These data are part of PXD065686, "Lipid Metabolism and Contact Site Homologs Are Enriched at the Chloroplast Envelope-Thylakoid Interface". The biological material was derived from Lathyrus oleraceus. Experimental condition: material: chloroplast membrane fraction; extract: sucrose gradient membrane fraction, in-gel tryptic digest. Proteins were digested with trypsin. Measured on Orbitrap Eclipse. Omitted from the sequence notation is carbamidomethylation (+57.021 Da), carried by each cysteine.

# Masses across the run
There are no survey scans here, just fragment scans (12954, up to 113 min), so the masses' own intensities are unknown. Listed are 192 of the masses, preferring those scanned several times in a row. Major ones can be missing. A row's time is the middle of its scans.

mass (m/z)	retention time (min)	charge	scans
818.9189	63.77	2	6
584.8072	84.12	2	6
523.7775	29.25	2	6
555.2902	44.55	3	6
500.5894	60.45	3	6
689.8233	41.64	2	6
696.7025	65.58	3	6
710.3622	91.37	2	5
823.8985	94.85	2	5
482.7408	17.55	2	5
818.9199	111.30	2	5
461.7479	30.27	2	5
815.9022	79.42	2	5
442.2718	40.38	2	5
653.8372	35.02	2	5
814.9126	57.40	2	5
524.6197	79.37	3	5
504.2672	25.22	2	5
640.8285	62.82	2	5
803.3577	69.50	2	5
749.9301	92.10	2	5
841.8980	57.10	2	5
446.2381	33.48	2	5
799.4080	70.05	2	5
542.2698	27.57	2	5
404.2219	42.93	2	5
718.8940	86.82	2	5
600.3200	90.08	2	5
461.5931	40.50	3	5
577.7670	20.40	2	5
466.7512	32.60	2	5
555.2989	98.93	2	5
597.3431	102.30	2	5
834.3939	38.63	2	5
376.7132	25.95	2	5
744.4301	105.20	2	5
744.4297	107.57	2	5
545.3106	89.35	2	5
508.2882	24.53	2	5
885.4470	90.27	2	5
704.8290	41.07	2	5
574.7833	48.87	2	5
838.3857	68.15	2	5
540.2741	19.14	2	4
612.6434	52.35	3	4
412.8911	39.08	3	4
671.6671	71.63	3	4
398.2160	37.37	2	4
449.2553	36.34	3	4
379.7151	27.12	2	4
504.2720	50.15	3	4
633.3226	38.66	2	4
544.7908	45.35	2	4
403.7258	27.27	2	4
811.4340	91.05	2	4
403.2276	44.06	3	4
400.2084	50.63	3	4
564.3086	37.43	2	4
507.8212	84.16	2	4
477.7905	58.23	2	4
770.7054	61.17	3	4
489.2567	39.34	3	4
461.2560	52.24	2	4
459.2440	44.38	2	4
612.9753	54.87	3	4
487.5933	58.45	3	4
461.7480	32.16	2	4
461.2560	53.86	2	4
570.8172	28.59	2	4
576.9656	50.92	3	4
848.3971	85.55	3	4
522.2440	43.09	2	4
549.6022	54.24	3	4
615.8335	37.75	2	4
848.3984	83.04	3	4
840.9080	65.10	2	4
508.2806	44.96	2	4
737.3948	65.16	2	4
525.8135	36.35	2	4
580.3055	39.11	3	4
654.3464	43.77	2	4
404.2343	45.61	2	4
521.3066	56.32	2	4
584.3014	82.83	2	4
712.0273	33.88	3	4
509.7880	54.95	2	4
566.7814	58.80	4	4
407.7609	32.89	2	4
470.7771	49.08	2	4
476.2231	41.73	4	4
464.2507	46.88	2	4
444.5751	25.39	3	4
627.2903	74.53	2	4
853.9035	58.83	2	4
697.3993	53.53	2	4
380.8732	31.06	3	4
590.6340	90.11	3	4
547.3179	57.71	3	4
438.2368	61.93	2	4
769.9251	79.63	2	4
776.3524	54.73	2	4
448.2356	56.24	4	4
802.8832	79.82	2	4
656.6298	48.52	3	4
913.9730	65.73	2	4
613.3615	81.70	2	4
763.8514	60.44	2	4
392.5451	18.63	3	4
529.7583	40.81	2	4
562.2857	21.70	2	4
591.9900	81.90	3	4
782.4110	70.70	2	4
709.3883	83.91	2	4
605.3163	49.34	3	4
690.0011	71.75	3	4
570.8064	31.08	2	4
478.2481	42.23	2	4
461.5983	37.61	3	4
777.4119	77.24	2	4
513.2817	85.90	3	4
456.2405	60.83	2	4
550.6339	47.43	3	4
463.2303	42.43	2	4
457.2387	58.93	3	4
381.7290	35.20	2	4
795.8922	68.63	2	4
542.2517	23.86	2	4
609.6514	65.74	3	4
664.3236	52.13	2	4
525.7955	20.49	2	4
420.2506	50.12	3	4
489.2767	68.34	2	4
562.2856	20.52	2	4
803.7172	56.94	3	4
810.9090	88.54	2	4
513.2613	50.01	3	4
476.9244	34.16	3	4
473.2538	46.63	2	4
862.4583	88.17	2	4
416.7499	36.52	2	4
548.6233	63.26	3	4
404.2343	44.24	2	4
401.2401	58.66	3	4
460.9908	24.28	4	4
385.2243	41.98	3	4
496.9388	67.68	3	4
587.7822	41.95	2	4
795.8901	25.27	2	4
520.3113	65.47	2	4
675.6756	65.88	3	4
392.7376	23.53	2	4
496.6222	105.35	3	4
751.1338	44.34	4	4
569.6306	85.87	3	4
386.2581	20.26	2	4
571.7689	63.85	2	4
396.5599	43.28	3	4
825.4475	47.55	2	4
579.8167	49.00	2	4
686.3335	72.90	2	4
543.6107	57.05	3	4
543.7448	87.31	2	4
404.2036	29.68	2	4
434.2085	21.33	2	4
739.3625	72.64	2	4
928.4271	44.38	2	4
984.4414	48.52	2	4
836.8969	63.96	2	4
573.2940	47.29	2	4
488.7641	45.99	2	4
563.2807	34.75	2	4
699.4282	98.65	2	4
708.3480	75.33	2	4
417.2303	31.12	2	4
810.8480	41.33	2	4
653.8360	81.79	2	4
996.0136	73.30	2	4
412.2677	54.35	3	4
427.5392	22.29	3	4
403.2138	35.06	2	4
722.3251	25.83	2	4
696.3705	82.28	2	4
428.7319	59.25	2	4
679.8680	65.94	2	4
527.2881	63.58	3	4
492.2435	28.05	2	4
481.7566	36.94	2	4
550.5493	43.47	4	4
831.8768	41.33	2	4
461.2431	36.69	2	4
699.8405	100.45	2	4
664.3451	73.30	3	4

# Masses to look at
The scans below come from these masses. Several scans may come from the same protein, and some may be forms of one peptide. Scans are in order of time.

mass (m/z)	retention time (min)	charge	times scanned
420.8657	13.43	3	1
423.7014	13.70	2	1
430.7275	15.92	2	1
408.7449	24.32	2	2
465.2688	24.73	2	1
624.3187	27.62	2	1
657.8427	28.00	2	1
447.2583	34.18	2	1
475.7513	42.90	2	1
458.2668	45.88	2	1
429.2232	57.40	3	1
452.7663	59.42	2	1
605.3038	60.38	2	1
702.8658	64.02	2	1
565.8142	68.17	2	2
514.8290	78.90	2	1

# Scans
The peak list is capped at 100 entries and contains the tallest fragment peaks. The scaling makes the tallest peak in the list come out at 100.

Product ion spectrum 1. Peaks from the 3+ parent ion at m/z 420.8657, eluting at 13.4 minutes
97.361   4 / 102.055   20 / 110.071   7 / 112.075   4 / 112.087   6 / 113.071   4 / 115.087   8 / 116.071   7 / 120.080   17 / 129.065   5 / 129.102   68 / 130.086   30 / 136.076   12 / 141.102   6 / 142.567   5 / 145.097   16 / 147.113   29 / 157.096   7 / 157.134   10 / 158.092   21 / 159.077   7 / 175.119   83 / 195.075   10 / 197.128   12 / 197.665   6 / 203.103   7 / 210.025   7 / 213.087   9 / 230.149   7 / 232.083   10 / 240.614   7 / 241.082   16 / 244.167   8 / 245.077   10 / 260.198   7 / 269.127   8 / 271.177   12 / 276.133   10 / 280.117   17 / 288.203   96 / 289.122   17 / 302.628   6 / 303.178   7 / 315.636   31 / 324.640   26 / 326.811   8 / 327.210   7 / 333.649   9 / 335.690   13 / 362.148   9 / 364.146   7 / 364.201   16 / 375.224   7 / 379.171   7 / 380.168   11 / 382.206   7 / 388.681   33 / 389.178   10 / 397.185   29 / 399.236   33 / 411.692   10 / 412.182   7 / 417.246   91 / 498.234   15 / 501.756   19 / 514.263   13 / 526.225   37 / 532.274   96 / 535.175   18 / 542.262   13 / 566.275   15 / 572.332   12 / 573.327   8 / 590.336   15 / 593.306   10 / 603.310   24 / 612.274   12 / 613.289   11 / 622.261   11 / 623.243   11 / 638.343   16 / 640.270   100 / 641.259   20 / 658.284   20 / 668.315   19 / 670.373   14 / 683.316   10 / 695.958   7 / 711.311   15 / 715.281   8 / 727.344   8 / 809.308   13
Fragment matches: y1 +R at 175.12, y2 +L at 288.20, y3 +E at 417.25, y4 +D at 532.27, y5 +A at 603.31, y8(2+) +REN at 501.76, y9(2+) +E at 566.28, b5 at 658.28, y1-NH3 at 158.09, y2-NH3 at 271.18, y3-H2O at 399.24, y4-H2O at 514.26, b2-H2O at 241.08, b3-H2O at 397.19, b4-H2O at 526.23, b5-H2O at 640.27, b5-NH3 at 641.26, b6-H2O at 711.31, a1 at 102.06, int DE at 245.08, R-NH3 immonium at 112.09
Assignment: EERENADELR (99%)
From: Ubiquitin thioesterase OTU (KIW84_012741, A0A9D5BIA3)

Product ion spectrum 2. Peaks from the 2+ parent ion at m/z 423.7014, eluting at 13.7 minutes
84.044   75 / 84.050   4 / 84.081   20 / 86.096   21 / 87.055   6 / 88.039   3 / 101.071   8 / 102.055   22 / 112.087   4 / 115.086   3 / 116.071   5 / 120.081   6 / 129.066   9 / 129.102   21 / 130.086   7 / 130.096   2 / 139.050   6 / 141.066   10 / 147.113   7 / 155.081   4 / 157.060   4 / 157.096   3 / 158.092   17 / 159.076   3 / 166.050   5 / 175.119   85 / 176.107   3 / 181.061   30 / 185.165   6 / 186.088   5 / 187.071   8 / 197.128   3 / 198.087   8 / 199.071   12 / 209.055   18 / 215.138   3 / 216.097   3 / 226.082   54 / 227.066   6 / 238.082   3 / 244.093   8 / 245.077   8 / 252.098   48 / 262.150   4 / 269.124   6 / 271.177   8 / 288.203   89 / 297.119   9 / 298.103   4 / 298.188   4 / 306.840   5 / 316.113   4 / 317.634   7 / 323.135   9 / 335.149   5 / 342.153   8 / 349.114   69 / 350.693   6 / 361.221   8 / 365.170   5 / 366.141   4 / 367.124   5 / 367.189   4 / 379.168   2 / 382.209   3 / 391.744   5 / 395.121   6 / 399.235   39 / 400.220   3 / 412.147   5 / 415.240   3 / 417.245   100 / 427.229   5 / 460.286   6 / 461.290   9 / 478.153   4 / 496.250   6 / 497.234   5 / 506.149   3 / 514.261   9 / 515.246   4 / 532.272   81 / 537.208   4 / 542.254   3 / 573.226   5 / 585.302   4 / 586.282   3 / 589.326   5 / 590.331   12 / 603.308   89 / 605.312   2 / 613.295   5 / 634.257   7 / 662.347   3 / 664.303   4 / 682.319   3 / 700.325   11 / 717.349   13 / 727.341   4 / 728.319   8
Compared with scan 1, the neutral mass is about 414.19 Da lighter. The peaks in common include that scan's y1, y2, y3, y4 and y5. Shifted by that mass: scan 1's b5 to 244.09 (b2 here).
Fragment matches: y1 +R at 175.12, y2 +L at 288.20, y3 +E at 417.25, y4 +D at 532.27, y5 +A at 603.31, y6 +N at 717.35, b2 +EN at 244.09, y1-NH3 at 158.09, y2-NH3 at 271.18, y3-H2O at 399.24, y3-NH3 at 400.22, y4-H2O at 514.26, y4-NH3 at 515.25, y5-H2O at 585.30, y5-NH3 at 586.28, y6-NH3 at 700.33, b2-H2O at 226.08, b2-NH3 at 227.07, b3-H2O at 297.12, b3-NH3 at 298.10, b4-H2O at 412.15, a1 at 102.06, a2 at 216.10, int AD-CO at 159.08, int NA at 186.09, int AD at 187.07, int DE at 245.08, int ADE at 316.11, E-H2O immonium at 84.04, L/I immonium at 86.10, N immonium at 87.06, D immonium at 88.04, R-NH3 immonium at 112.09
Assignment: ENADELR (99%)
From: Ubiquitin thioesterase OTU (KIW84_012741, A0A9D5BIA3)

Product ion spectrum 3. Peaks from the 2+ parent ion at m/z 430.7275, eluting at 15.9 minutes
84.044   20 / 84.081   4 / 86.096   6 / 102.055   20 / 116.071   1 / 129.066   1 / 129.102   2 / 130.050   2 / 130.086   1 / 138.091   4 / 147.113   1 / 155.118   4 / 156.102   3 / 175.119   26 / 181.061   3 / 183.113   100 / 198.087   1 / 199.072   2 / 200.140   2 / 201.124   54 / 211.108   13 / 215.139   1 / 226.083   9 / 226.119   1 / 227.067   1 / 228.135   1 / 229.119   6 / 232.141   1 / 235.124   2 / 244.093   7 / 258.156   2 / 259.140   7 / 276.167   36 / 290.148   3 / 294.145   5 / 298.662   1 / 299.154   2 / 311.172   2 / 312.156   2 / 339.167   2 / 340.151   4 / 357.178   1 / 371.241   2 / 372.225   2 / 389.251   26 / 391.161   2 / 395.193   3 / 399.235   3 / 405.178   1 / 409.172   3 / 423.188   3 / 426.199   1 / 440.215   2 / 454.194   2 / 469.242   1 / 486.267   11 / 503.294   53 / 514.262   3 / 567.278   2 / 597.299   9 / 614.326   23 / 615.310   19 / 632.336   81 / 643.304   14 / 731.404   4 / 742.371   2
Fragment matches: y1 +R at 175.12, y2 +T at 276.17, y3 +L at 389.25, y4 +N at 503.29, y5 +E at 632.34, y6 +V at 731.40, b2 +EV at 229.12, y2-H2O at 258.16, y2-NH3 at 259.14, y3-H2O at 371.24, y3-NH3 at 372.23, y4-NH3 at 486.27, y5-H2O at 614.33, y5-NH3 at 615.31, b2-H2O at 211.11, b3-H2O at 340.15, b4-H2O at 454.19, b5-H2O at 567.28, a1 at 102.06, a2 at 201.12, int NL-CO at 200.14, int LT at 215.14, int EN-H2O at 226.08, int NL at 228.14, int EN at 244.09, int ENL-H2O at 339.17, int ENL at 357.18, E-H2O immonium at 84.04, L/I immonium at 86.10
Assignment: EVENLTR (99%)
From: Protein TRIGALACTOSYLDIACYLGLYCEROL 2 (KIW84_055277, A0A9D4WXR6)

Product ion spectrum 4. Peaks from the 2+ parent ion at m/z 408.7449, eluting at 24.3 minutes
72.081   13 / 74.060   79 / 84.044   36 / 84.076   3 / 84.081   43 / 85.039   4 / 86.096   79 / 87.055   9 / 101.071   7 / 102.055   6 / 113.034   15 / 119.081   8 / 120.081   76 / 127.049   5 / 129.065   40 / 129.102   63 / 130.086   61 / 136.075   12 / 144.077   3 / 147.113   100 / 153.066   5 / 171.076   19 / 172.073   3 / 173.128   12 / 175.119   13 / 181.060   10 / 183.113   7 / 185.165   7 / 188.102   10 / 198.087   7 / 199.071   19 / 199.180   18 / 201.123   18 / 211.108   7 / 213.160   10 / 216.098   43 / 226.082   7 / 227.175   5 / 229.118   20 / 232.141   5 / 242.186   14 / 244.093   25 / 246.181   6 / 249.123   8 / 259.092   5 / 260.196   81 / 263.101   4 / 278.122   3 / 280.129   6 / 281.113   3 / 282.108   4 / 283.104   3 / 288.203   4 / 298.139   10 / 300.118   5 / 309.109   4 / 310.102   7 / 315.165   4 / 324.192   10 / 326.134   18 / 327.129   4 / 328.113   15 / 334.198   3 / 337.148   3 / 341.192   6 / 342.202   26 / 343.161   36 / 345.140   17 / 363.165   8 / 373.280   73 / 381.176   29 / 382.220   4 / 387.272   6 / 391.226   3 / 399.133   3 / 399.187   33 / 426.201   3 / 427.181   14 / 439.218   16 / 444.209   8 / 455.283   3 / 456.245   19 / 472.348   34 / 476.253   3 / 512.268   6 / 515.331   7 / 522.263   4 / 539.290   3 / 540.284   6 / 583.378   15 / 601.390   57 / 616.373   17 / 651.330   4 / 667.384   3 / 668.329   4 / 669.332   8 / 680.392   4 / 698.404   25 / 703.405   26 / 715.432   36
Fragment matches: y1 +K at 147.11, y2 +L at 260.20, y3 +L at 373.28, y4 +V at 472.35, y5 +E at 601.39, y6 +N at 715.43, b2 +TN at 216.10, b3 +E at 345.14, b4 +V at 444.21, y1-H2O at 129.10, y1-NH3 at 130.09, y2-H2O at 242.19, y5-H2O at 583.38, y6-NH3 at 698.40, b2-H2O at 198.09, b2-NH3 at 199.07, b3-H2O at 327.13, b3-NH3 at 328.11, b4-H2O at 426.20, b4-NH3 at 427.18, a1 at 74.06, a2 at 188.10, int VL-CO at 185.17, int LL-CO at 199.18, int EV-CO at 201.12, int EV-H2O at 211.11, int VL at 213.16, int NE-H2O at 226.08, int LL at 227.18, int EV at 229.12, int NE at 244.09, int EVL-H2O at 324.19, int EVL at 342.20, int NEV at 343.16, int EVLL at 455.28, int NEVL at 456.25, V immonium at 72.08, E-H2O immonium at 84.04, K-NH3 immonium at 84.08, L/I immonium at 86.10, N immonium at 87.06, E immonium at 102.06
Assignment: TNEVLLK (99%)
From: Enoyl reductase (ER) domain-containing protein (KIW84_074707, A0A9D5A093)

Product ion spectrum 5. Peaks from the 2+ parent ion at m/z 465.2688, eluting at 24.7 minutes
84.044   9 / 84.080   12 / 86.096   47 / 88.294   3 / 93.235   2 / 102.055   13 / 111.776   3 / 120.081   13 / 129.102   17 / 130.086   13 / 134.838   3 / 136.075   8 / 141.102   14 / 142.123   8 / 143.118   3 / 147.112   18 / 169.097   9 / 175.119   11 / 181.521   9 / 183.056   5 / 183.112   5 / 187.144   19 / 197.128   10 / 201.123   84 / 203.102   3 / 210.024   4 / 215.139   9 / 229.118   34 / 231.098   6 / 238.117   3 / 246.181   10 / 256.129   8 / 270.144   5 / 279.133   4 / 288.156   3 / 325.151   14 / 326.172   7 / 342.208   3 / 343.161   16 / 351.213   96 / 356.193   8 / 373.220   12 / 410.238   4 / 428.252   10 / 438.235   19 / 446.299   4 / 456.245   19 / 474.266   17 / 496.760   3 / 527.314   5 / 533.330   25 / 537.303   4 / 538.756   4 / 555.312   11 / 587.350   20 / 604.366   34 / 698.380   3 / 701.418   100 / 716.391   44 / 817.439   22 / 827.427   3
Fragment matches: y1 +K at 147.11, y2 +V at 246.18, y4 +SI at 446.30, y5 +S at 533.33, y6 +A at 604.37, y7 +P at 701.42, y7(2+) at 351.21, b2 +VE at 229.12, b3 +P at 326.17, y1-H2O at 129.10, y1-NH3 at 130.09, y4-NH3(2+) at 215.14, y7-H2O(2+) at 342.21, a2 at 201.12, int PA-CO at 141.10, int PA at 169.10, int PAS-H2O at 238.12, int PAS at 256.13, int SSI-H2O at 270.14, int SSI at 288.16, int PASS at 343.16, int PASSI at 456.25, int PASSIV at 555.31, E-H2O immonium at 84.04, K-NH3 immonium at 84.08, L/I immonium at 86.10, E immonium at 102.06
Assignment: VEPASSIVK (99%)
From: glutamate synthase (ferredoxin) (KIW84_032656, A0A9D4XTP6)
Apparently also in the isolation window: ITELTPTR (2+), giving y1 at 175.12, y3 at 373.22, y4 at 474.27, y5 at 587.35, y6 at 716.39, y7 at 817.44

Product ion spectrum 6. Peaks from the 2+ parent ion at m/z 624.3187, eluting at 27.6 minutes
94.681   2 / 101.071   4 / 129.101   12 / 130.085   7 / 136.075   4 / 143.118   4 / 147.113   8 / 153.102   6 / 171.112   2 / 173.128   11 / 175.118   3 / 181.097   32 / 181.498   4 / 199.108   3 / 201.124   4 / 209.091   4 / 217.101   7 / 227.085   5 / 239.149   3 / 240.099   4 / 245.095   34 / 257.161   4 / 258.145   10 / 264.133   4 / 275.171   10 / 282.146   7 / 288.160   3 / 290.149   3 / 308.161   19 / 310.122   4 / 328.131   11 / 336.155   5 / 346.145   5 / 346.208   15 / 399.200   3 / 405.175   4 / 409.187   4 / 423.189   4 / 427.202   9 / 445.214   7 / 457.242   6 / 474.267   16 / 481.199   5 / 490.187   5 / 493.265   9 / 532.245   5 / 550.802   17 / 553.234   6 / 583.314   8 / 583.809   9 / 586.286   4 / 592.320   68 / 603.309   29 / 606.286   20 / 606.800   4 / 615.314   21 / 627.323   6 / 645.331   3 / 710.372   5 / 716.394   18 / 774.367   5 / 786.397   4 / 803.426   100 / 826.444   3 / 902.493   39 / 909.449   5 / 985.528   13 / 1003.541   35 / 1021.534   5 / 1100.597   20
Fragment matches: y1 +K at 147.11, y2 +Q at 275.17, y3 +A at 346.21, y4 +Q at 474.27, y5 +E at 603.31, y6 +I at 716.39, y7 +S at 803.43, y8 +V at 902.49, y9 +T at 1003.54, y10 +P at 1100.60, y10(2+) at 550.80, b2 +M[Oxidation]P at 245.10, b3 +T at 346.15, b4 +V at 445.21, b5 +S at 532.25, b6 +I at 645.33, b7 +E at 774.37, y1-H2O at 129.10, y1-NH3 at 130.09, y2-H2O at 257.16, y2-NH3 at 258.15, y4-NH3 at 457.24, y5-NH3 at 586.29, y7-NH3 at 786.40, y9-H2O at 985.53, y9-H2O(2+) at 493.27, b2-CH4SO at 181.10, b2-H2O at 227.09, b3-CH4SO at 282.15, b3-H2O at 328.13, b4-H2O at 427.20, b6-H2O at 627.32, b7-CH4SO at 710.37, a2 at 217.10, parent-CH4SO(2+) at 592.32, parent-H2O(2+) at 615.31, int PT-CO at 171.11, int TV-CO at 173.13, int PT at 199.11, int TV at 201.12, Q immonium at 101.07
Assignment: M[Oxidation]PTVSIEQAQK (99%)
From: glutamate synthase (ferredoxin) (KIW84_032656, A0A9D4XTP6)

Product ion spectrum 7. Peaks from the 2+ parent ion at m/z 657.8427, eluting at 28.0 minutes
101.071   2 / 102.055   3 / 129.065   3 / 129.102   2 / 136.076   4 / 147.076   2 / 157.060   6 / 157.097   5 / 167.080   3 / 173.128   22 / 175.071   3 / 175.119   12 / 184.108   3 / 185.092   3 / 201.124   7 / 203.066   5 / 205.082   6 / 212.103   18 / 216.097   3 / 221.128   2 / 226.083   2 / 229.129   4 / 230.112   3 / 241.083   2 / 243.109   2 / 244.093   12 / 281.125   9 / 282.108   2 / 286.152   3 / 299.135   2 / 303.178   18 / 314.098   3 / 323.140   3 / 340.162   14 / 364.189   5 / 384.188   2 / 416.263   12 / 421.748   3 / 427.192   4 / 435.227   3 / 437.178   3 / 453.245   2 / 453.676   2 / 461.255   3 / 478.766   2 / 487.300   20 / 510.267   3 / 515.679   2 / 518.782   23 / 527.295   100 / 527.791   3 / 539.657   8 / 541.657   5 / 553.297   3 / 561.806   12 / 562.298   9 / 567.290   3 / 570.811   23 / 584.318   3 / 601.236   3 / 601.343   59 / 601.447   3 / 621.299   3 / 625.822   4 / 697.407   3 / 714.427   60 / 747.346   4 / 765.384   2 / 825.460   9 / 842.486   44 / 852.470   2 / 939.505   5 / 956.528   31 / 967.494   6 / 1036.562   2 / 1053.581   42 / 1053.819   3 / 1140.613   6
Fragment matches: y1 +R at 175.12, y2 +Q at 303.18, y3 +I at 416.26, y4 +A at 487.30, y5 +N at 601.34, y6 +L at 714.43, y7 +Q at 842.49, y7(2+) at 421.75, y8 +N at 956.53, y8(2+) at 478.77, y9 +P at 1053.58, y9(2+) at 527.30, y10 +S at 1140.61, y10(2+) at 570.81, b2 +SS at 175.07, y2-NH3 at 286.15, y5-NH3 at 584.32, y6-NH3 at 697.41, y7-NH3 at 825.46, y8-NH3 at 939.51, y9-NH3 at 1036.56, y9-NH3(2+) at 518.78, y10-H2O(2+) at 561.81, y10-NH3(2+) at 562.30, b2-H2O at 157.06, b3-H2O at 244.09, a2 at 147.08, int SP-CO at 157.10, int SP-H2O at 167.08, int PN-CO at 184.11, int SP at 185.09, int PN at 212.10, int NQ at 243.11, int SPN-H2O at 281.13, int SPN at 299.14, int PNQ at 340.16, int SPNQ at 427.19, int PNQL at 453.25, int PNQLN at 567.29, Q immonium at 101.07
Assignment: SSSPNQLNAIQR (99%)
From: Plastid-lipid-associated protein 12 (KIW84_066462, A0A9D5A8M4)

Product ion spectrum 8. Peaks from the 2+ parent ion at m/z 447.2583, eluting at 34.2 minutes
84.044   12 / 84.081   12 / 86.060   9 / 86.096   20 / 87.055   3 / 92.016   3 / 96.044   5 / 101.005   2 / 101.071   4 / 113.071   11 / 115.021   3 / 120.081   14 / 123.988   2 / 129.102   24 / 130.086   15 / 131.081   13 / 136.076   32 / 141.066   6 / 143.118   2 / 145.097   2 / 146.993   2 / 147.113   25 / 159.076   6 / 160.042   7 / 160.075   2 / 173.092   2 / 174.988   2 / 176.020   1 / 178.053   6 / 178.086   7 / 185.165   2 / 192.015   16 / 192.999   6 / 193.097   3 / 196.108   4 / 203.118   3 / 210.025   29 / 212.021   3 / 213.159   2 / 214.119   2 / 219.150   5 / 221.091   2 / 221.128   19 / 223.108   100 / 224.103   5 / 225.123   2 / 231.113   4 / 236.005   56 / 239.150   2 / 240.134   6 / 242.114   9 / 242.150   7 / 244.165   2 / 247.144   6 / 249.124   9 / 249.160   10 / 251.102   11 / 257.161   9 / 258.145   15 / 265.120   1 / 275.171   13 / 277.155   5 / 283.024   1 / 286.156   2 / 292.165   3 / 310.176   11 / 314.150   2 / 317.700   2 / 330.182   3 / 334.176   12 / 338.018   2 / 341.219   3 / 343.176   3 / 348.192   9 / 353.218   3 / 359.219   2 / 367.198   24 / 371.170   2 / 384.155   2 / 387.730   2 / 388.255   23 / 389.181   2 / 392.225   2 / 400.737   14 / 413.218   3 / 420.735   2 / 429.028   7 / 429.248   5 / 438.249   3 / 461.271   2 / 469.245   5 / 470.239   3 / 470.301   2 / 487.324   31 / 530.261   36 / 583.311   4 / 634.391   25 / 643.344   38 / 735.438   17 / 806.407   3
Fragment matches: y1 +K at 147.11, y2 +Q at 275.17, y3 +L at 388.26, y4 +V at 487.32, y4(2+) at 244.17, y5 +F at 634.39, y5(2+) at 317.70, y6 +T at 735.44, b2 +GT at 159.08, y1-H2O at 129.10, y1-NH3 at 130.09, y2-H2O at 257.16, y2-NH3 at 258.15, y4-NH3 at 470.30, y6-H2O(2+) at 359.22, b2-H2O at 141.07, b3-H2O at 242.11, b4-H2O at 389.18, a2 at 131.08, parent-H2O(2+) at 438.25, int TFV-H2O at 330.18, int VLQ at 341.22, int TFV at 348.19, Q-NH3 immonium at 84.04, K-NH3 immonium at 84.08, L/I immonium at 86.10, Q immonium at 101.07, F immonium at 120.08
Assignment: GTTFVLQK (99%)
From: Plastid-lipid-associated protein 12 (KIW84_066462, A0A9D5A8M4)

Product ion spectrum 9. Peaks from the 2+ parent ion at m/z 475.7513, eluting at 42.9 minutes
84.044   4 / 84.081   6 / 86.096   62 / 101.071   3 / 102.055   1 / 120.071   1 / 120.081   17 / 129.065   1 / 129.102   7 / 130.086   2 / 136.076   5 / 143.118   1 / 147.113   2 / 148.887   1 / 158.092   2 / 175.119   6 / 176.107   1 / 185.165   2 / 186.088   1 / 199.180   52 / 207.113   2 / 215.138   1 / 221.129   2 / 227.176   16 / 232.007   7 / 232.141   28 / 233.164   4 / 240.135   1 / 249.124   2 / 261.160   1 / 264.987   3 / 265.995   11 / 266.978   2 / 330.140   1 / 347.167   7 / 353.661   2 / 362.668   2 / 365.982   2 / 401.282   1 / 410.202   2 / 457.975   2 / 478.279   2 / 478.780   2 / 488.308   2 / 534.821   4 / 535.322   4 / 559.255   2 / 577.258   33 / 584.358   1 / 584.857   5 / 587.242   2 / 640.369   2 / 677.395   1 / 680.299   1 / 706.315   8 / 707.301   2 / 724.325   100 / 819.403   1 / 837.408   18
Fragment matches: y1 +R at 175.12, y2 +G at 232.14, y3 +D at 347.17, y5 +TE at 577.26, y6 +F at 724.33, y6(2+) at 362.67, y7 +L at 837.41, b2 +IL at 227.18, y1-NH3 at 158.09, y3-NH3 at 330.14, y6-H2O at 706.32, y6-NH3 at 707.30, y6-H2O(2+) at 353.66, y7-H2O at 819.40, y7-H2O(2+) at 410.20, a2 at 199.18, int FT-CO at 221.13, int LF-CO at 233.16, int FT at 249.12, int LF at 261.16, E-H2O immonium at 84.04, L/I immonium at 86.10, E immonium at 102.06, F immonium at 120.08
Assignment: ILFTEDGR (99%)
From: Rab-GAP TBC domain-containing protein (KIW84_061009, A0A9D5A639)

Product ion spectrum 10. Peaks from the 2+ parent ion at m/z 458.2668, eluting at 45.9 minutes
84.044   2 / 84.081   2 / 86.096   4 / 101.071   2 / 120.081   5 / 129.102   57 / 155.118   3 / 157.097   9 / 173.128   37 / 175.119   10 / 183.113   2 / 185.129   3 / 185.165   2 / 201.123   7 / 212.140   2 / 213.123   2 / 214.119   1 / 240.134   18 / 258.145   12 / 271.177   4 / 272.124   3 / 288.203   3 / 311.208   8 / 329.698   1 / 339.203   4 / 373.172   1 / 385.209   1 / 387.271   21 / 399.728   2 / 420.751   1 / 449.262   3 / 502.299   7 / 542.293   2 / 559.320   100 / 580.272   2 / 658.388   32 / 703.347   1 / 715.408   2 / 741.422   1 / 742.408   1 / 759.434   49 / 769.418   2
Fragment matches: y1 +R at 175.12, y2 +I at 288.20, y3 +V at 387.27, y4 +D at 502.30, y5 +G at 559.32, y6 +V at 658.39, y6(2+) at 329.70, y7 +T at 759.43, b2 +GV at 157.10, b3 +T at 258.15, y2-NH3 at 271.18, y5-NH3 at 542.29, y7-NH3 at 742.41, y8-H2O(2+) at 420.75, b3-H2O at 240.13, b4-H2O at 339.20, a2 at 129.10, parent-H2O(2+) at 449.26, int VT-CO at 173.13, int VT-H2O at 183.11, int VT at 201.12, int VGD at 272.12, int TVGD at 373.17, int GDVI at 385.21, L/I immonium at 86.10
Assignment: GVTVGDVIR (99%)
From: Protein TRIGALACTOSYLDIACYLGLYCEROL 2 (KIW84_055277, A0A9D4WXR6)

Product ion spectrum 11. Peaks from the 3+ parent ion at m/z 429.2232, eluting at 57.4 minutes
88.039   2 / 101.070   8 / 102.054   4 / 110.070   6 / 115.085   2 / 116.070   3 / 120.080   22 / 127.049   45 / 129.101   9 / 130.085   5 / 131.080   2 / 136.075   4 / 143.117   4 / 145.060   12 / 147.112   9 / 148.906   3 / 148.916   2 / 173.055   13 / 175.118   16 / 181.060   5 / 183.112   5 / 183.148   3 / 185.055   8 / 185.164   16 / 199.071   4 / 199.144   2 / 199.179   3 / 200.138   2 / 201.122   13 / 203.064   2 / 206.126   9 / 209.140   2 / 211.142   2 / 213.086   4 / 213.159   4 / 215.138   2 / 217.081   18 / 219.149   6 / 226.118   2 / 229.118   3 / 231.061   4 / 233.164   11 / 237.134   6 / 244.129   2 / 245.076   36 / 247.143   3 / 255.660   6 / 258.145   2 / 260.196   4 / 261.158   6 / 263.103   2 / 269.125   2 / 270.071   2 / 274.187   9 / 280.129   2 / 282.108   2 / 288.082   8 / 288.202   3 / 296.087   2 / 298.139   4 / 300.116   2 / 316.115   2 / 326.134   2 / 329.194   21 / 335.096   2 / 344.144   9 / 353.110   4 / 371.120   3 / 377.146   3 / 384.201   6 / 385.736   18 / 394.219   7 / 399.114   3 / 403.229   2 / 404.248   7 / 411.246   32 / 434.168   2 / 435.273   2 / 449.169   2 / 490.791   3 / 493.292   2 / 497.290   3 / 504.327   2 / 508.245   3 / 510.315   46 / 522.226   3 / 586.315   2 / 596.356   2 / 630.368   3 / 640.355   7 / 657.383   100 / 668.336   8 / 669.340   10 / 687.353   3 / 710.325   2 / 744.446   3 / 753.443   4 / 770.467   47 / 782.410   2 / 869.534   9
Fragment matches: y1 +R at 175.12, y2 +V at 274.19, y3 +H at 411.25, y3(2+) at 206.13, y4 +V at 510.32, y4(2+) at 255.66, y5 +F at 657.38, y5(2+) at 329.19, y6 +I at 770.47, y6(2+) at 385.74, y7 +V at 869.53, y7(2+) at 435.27, b2 +GD at 173.06, b3 +D at 288.08, y3-NH3 at 394.22, y4-NH3 at 493.29, y5-NH3 at 640.36, y6-NH3 at 753.44, y8-H2O(2+) at 490.79, b3-H2O at 270.07, b4-H2O at 399.11, a2 at 145.06, int VI-CO at 185.16, int EV-CO at 201.12, int DD-CO at 203.06, int VH-CO at 209.14, int VI at 213.16, int DE-CO at 217.08, int FV-CO at 219.15, int EV at 229.12, int DD at 231.06, int IF-CO at 233.16, int VH at 237.13, int DE at 245.08, int FV at 247.14, int IF at 261.16, int DEV-H2O at 326.13, int DEV at 344.14, int FVH at 384.20, D immonium at 88.04, E immonium at 102.05, H immonium at 110.07, F immonium at 120.08
Assignment: GDDEVIFVHVR (99%)
From: Plastid-lipid-associated protein 12 (KIW84_066462, A0A9D5A8M4)

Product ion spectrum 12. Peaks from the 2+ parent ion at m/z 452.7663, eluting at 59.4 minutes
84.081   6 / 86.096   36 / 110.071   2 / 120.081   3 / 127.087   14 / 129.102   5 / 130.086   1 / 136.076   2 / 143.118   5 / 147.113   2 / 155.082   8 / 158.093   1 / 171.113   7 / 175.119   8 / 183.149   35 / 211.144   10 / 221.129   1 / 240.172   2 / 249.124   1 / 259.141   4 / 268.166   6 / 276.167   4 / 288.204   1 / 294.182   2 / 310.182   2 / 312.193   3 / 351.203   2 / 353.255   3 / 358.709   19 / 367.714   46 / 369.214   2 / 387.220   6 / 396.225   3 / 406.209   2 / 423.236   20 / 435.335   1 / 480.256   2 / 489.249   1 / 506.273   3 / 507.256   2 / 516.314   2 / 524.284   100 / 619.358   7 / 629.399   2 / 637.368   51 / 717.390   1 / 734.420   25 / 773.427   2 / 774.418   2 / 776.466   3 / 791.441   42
Fragment matches: y1 +R at 175.12, y2 +T at 276.17, y3 +F at 423.24, y4 +T at 524.28, y5 +L at 637.37, y6 +P at 734.42, y6(2+) at 367.71, y7 +G at 791.44, y7(2+) at 396.23, b2 +LG at 171.11, b3 +P at 268.17, y1-NH3 at 158.09, y2-NH3 at 259.14, y3-NH3 at 406.21, y4-H2O at 506.27, y4-NH3 at 507.26, y5-H2O at 619.36, y5-H2O(2+) at 310.18, y6-NH3 at 717.39, y6-H2O(2+) at 358.71, y7-H2O at 773.43, y7-NH3 at 774.42, y7-H2O(2+) at 387.22, a2 at 143.12, a3 at 240.17, int GP-CO at 127.09, int GP at 155.08, int PL-CO at 183.15, int PL at 211.14, int TF-CO at 221.13, int TF at 249.12, int PLT-H2O at 294.18, int PLT at 312.19, int GPLT at 369.21, L/I immonium at 86.10, F immonium at 120.08
Assignment: LGPLTFTR (99%)
From: Protein abci12 (KIW84_014985, A0A9D5H001)

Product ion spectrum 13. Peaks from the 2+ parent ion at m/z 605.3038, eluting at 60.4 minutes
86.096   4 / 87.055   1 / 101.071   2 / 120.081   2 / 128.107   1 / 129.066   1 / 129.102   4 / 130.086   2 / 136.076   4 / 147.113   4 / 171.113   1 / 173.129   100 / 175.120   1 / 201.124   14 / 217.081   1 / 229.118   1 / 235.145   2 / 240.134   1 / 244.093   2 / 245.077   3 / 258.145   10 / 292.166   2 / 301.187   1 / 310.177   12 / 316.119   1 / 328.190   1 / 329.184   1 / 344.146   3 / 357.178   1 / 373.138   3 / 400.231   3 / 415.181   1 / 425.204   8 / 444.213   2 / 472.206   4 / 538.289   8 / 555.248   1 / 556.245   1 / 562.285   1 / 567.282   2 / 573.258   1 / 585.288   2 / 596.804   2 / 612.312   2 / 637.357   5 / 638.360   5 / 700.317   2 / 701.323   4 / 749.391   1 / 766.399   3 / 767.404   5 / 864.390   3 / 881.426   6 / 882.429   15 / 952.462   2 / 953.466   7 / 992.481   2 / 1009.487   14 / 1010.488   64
Fragment matches: y1 +K at 147.11, y2 +Y at 310.18, y3 +D at 425.20, y4 +L at 538.29, y5 +V at 637.36, y6 +E at 766.40, y7 +D at 881.43, y8 +A at 952.46, y9 +G at 1009.49, b2 +SL at 201.12, b3 +G at 258.15, b4 +A at 329.18, b5 +D at 444.21, b6 +E at 573.26, y1-H2O at 129.10, y1-NH3 at 130.09, y2-H2O at 292.17, b3-H2O at 240.13, b6-H2O at 555.25, b9-H2O at 882.43, a2 at 173.13, a4 at 301.19, int GA-CO at 101.07, int GA at 129.07, int LG at 171.11, int DE-CO at 217.08, int EV at 229.12, int GAD at 244.09, int DE at 245.08, int VLD at 328.19, int DEV at 344.15, int LGAD at 357.18, int GADE at 373.14, int ADEV at 415.18, L/I immonium at 86.10, Y immonium at 136.08
Assignment: SLGADEVLDYK (99%)
From: Enoyl reductase (ER) domain-containing protein (KIW84_074707, A0A9D5A093)

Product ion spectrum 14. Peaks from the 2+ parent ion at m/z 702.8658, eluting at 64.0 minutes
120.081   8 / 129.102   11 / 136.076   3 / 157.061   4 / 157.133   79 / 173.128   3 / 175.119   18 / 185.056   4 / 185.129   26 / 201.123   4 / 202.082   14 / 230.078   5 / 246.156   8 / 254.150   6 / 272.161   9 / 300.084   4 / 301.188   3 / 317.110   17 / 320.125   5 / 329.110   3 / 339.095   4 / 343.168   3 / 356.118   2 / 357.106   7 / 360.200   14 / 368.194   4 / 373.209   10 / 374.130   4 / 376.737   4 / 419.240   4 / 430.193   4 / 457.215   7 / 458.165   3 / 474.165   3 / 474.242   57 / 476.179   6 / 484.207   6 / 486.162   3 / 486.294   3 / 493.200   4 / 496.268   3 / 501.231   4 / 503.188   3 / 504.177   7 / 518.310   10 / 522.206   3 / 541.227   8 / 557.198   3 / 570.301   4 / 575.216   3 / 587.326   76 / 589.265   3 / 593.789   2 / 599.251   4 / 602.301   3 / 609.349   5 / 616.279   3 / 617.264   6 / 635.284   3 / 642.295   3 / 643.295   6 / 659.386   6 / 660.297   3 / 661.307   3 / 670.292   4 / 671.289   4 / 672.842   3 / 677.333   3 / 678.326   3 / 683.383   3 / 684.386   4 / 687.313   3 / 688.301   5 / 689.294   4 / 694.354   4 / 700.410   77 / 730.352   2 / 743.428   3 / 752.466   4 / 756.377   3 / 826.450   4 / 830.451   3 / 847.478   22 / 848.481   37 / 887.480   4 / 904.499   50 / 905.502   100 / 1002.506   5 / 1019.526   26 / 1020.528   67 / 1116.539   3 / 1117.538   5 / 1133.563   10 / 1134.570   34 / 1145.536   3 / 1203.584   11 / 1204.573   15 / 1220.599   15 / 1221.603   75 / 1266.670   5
Fragment matches: y1 +R at 175.12, y2 +A at 246.16, y3 +N at 360.20, y4 +N at 474.24, y5 +L at 587.33, y6 +L at 700.41, y7 +F at 847.48, y8 +G at 904.50, y9 +D at 1019.53, y10 +N at 1133.56, y11 +S at 1220.60, b2 +AL at 185.13, b3 +S at 272.16, b5 +ND at 501.23, y4-NH3 at 457.22, y5-NH3 at 570.30, y6-NH3 at 683.38, y7-NH3 at 830.45, y8-NH3 at 887.48, y9-NH3 at 1002.51, y10-NH3 at 1116.54, y11-NH3 at 1203.58, b3-H2O at 254.15, b4-H2O at 368.19, b5-NH3 at 484.21, b6-NH3 at 541.23, b7-H2O at 687.31, b7-NH3 at 688.30, a2 at 157.13, parent-NH3(2+) at 694.35, int LS-CO at 173.13, int LS at 201.12, int SN at 202.08, int ND at 230.08, int SND at 317.11, int DGF at 320.13, int SNDG at 374.13, int LSND at 430.19, F immonium at 120.08
Assignment: ALSNDGFLLNNAR (99%)
From: DUF1990 domain-containing protein (KIW84_043125, A0A9D5AU14)

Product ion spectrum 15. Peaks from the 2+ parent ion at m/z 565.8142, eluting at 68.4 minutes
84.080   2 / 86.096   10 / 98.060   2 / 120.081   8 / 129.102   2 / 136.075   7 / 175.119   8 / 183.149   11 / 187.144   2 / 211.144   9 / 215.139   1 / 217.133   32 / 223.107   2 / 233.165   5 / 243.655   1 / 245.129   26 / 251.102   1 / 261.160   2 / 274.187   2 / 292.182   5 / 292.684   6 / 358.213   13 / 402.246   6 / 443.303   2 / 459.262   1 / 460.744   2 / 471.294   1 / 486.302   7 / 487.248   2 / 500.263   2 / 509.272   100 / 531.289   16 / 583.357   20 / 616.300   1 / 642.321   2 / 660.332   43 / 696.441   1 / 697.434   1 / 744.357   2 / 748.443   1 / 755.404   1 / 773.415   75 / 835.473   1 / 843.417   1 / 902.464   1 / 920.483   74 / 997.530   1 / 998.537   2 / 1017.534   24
Fragment matches: y1 +R at 175.12, y2 +V at 274.19, y3 +Q at 402.25, y4 +E at 531.29, y5 +E at 660.33, y6 +L at 773.42, y7 +F at 920.48, y7(2+) at 460.74, y8 +P at 1017.53, y8(2+) at 509.27, b2 +IP at 211.14, b3 +F at 358.21, b4 +L at 471.29, y5-H2O at 642.32, y6-H2O at 755.40, y8-H2O(2+) at 500.26, a2 at 183.15, a4 at 443.30, int PF-CO at 217.13, int FL-CO at 233.17, int PF at 245.13, int FL at 261.16, int PFLEE at 616.30, int PFLEEQ at 744.36, L/I immonium at 86.10, F immonium at 120.08
Assignment: IPFLEEQVR (99%)
From: Protein PLASTID TRANSCRIPTIONALLY ACTIVE 7 (KIW84_052356, A0A9D5AF15)
Apparently also in the isolation window: KKFETLSYLPPLTR (3+), giving y4 at 486.30, y5 at 583.36, y6 at 696.44, b8 at 997.53

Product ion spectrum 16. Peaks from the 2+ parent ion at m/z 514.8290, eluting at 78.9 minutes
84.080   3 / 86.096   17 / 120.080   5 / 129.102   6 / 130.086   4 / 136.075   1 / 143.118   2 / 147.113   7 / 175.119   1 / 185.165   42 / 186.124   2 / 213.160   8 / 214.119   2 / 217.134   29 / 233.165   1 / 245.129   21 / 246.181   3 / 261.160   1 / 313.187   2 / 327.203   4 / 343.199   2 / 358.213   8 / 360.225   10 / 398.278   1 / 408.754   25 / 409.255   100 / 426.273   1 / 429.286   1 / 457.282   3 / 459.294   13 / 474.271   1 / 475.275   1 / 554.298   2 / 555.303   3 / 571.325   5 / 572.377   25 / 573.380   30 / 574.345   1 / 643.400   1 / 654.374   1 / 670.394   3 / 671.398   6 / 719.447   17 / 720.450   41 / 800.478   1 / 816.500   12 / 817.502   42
Fragment matches: y1 +K at 147.11, y2 +V at 246.18, y3 +N at 360.23, y4 +V at 459.29, y5 +I at 572.38, y6 +F at 719.45, y7 +P at 816.50, y7(2+) at 408.75, b2 +LV at 213.16, b4 +PF at 457.28, y1-H2O at 129.10, y1-NH3 at 130.09, y3-NH3 at 343.20, a2 at 185.17, a4 at 429.29, int VNV at 313.19, int IVN at 327.20, int PFI at 358.21, int IVNV at 426.27, int FIVN at 474.27, int PFIVN at 571.33, int PFIVNV at 670.39, K-NH3 immonium at 84.08, L/I immonium at 86.10, F immonium at 120.08
Assignment: LVPFIVNVK (99%)
From: Enoyl reductase (ER) domain-containing protein (KIW84_074707, A0A9D5A093)

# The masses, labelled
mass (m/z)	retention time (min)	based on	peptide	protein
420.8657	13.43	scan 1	EERENADELR	Ubiquitin thioesterase OTU (A0A9D5BIA3)
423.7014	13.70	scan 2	ENADELR	Ubiquitin thioesterase OTU (A0A9D5BIA3)
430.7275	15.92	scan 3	EVENLTR	Protein TRIGALACTOSYLDIACYLGLYCEROL 2 (A0A9D4WXR6)
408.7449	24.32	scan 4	TNEVLLK	Enoyl reductase (ER) domain-containing protein (A0A9D5A093)
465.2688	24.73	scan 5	VEPASSIVK	glutamate synthase (ferredoxin) (A0A9D4XTP6)
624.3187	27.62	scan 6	M[Oxidation]PTVSIEQAQK	glutamate synthase (ferredoxin) (A0A9D4XTP6)
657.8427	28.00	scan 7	SSSPNQLNAIQR	Plastid-lipid-associated protein 12 (A0A9D5A8M4)
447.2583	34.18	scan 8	GTTFVLQK	Plastid-lipid-associated protein 12 (A0A9D5A8M4)
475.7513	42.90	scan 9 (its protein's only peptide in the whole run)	ILFTEDGR	Rab-GAP TBC domain-containing protein (A0A9D5A639) (rests on one peptide)
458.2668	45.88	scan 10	GVTVGDVIR	Protein TRIGALACTOSYLDIACYLGLYCEROL 2 (A0A9D4WXR6)
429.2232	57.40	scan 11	GDDEVIFVHVR	Plastid-lipid-associated protein 12 (A0A9D5A8M4)
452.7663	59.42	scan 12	LGPLTFTR	Protein abci12 (A0A9D5H001)
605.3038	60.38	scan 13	SLGADEVLDYK	Enoyl reductase (ER) domain-containing protein (A0A9D5A093)
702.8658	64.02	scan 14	ALSNDGFLLNNAR	DUF1990 domain-containing protein (A0A9D5AU14)
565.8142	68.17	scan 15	IPFLEEQVR	Protein PLASTID TRANSCRIPTIONALLY ACTIVE 7 (A0A9D5AF15)
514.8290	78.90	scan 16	LVPFIVNVK	Enoyl reductase (ER) domain-containing protein (A0A9D5A093)

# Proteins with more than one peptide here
- Scans 1 and 2: 2 peptides of Ubiquitin thioesterase OTU (KIW84_012741, A0A9D5BIA3). These scans cover residues 152-161 of its 272 residues.
- Scans 3 and 10: 2 peptides of Protein TRIGALACTOSYLDIACYLGLYCEROL 2 (KIW84_055277, A0A9D4WXR6). These scans cover residues 136-144 and 290-296 of its 366 residues.
- Scans 4, 13 and 16: 3 peptides of Enoyl reductase (ER) domain-containing protein (KIW84_074707, A0A9D5A093). These scans cover residues 33-39, 198-208 and 273-281 of its 330 residues.
- Scans 5 and 6: 2 peptides of glutamate synthase (ferredoxin) (KIW84_032656, A0A9D4XTP6). These scans cover residues 795-805 and 955-963 of its 1616 residues.
- Scans 7, 8 and 11: 3 peptides of Plastid-lipid-associated protein 12 (KIW84_066462, A0A9D5A8M4). These scans cover residues 62-73, 217-224 and 367-377 of its 382 residues.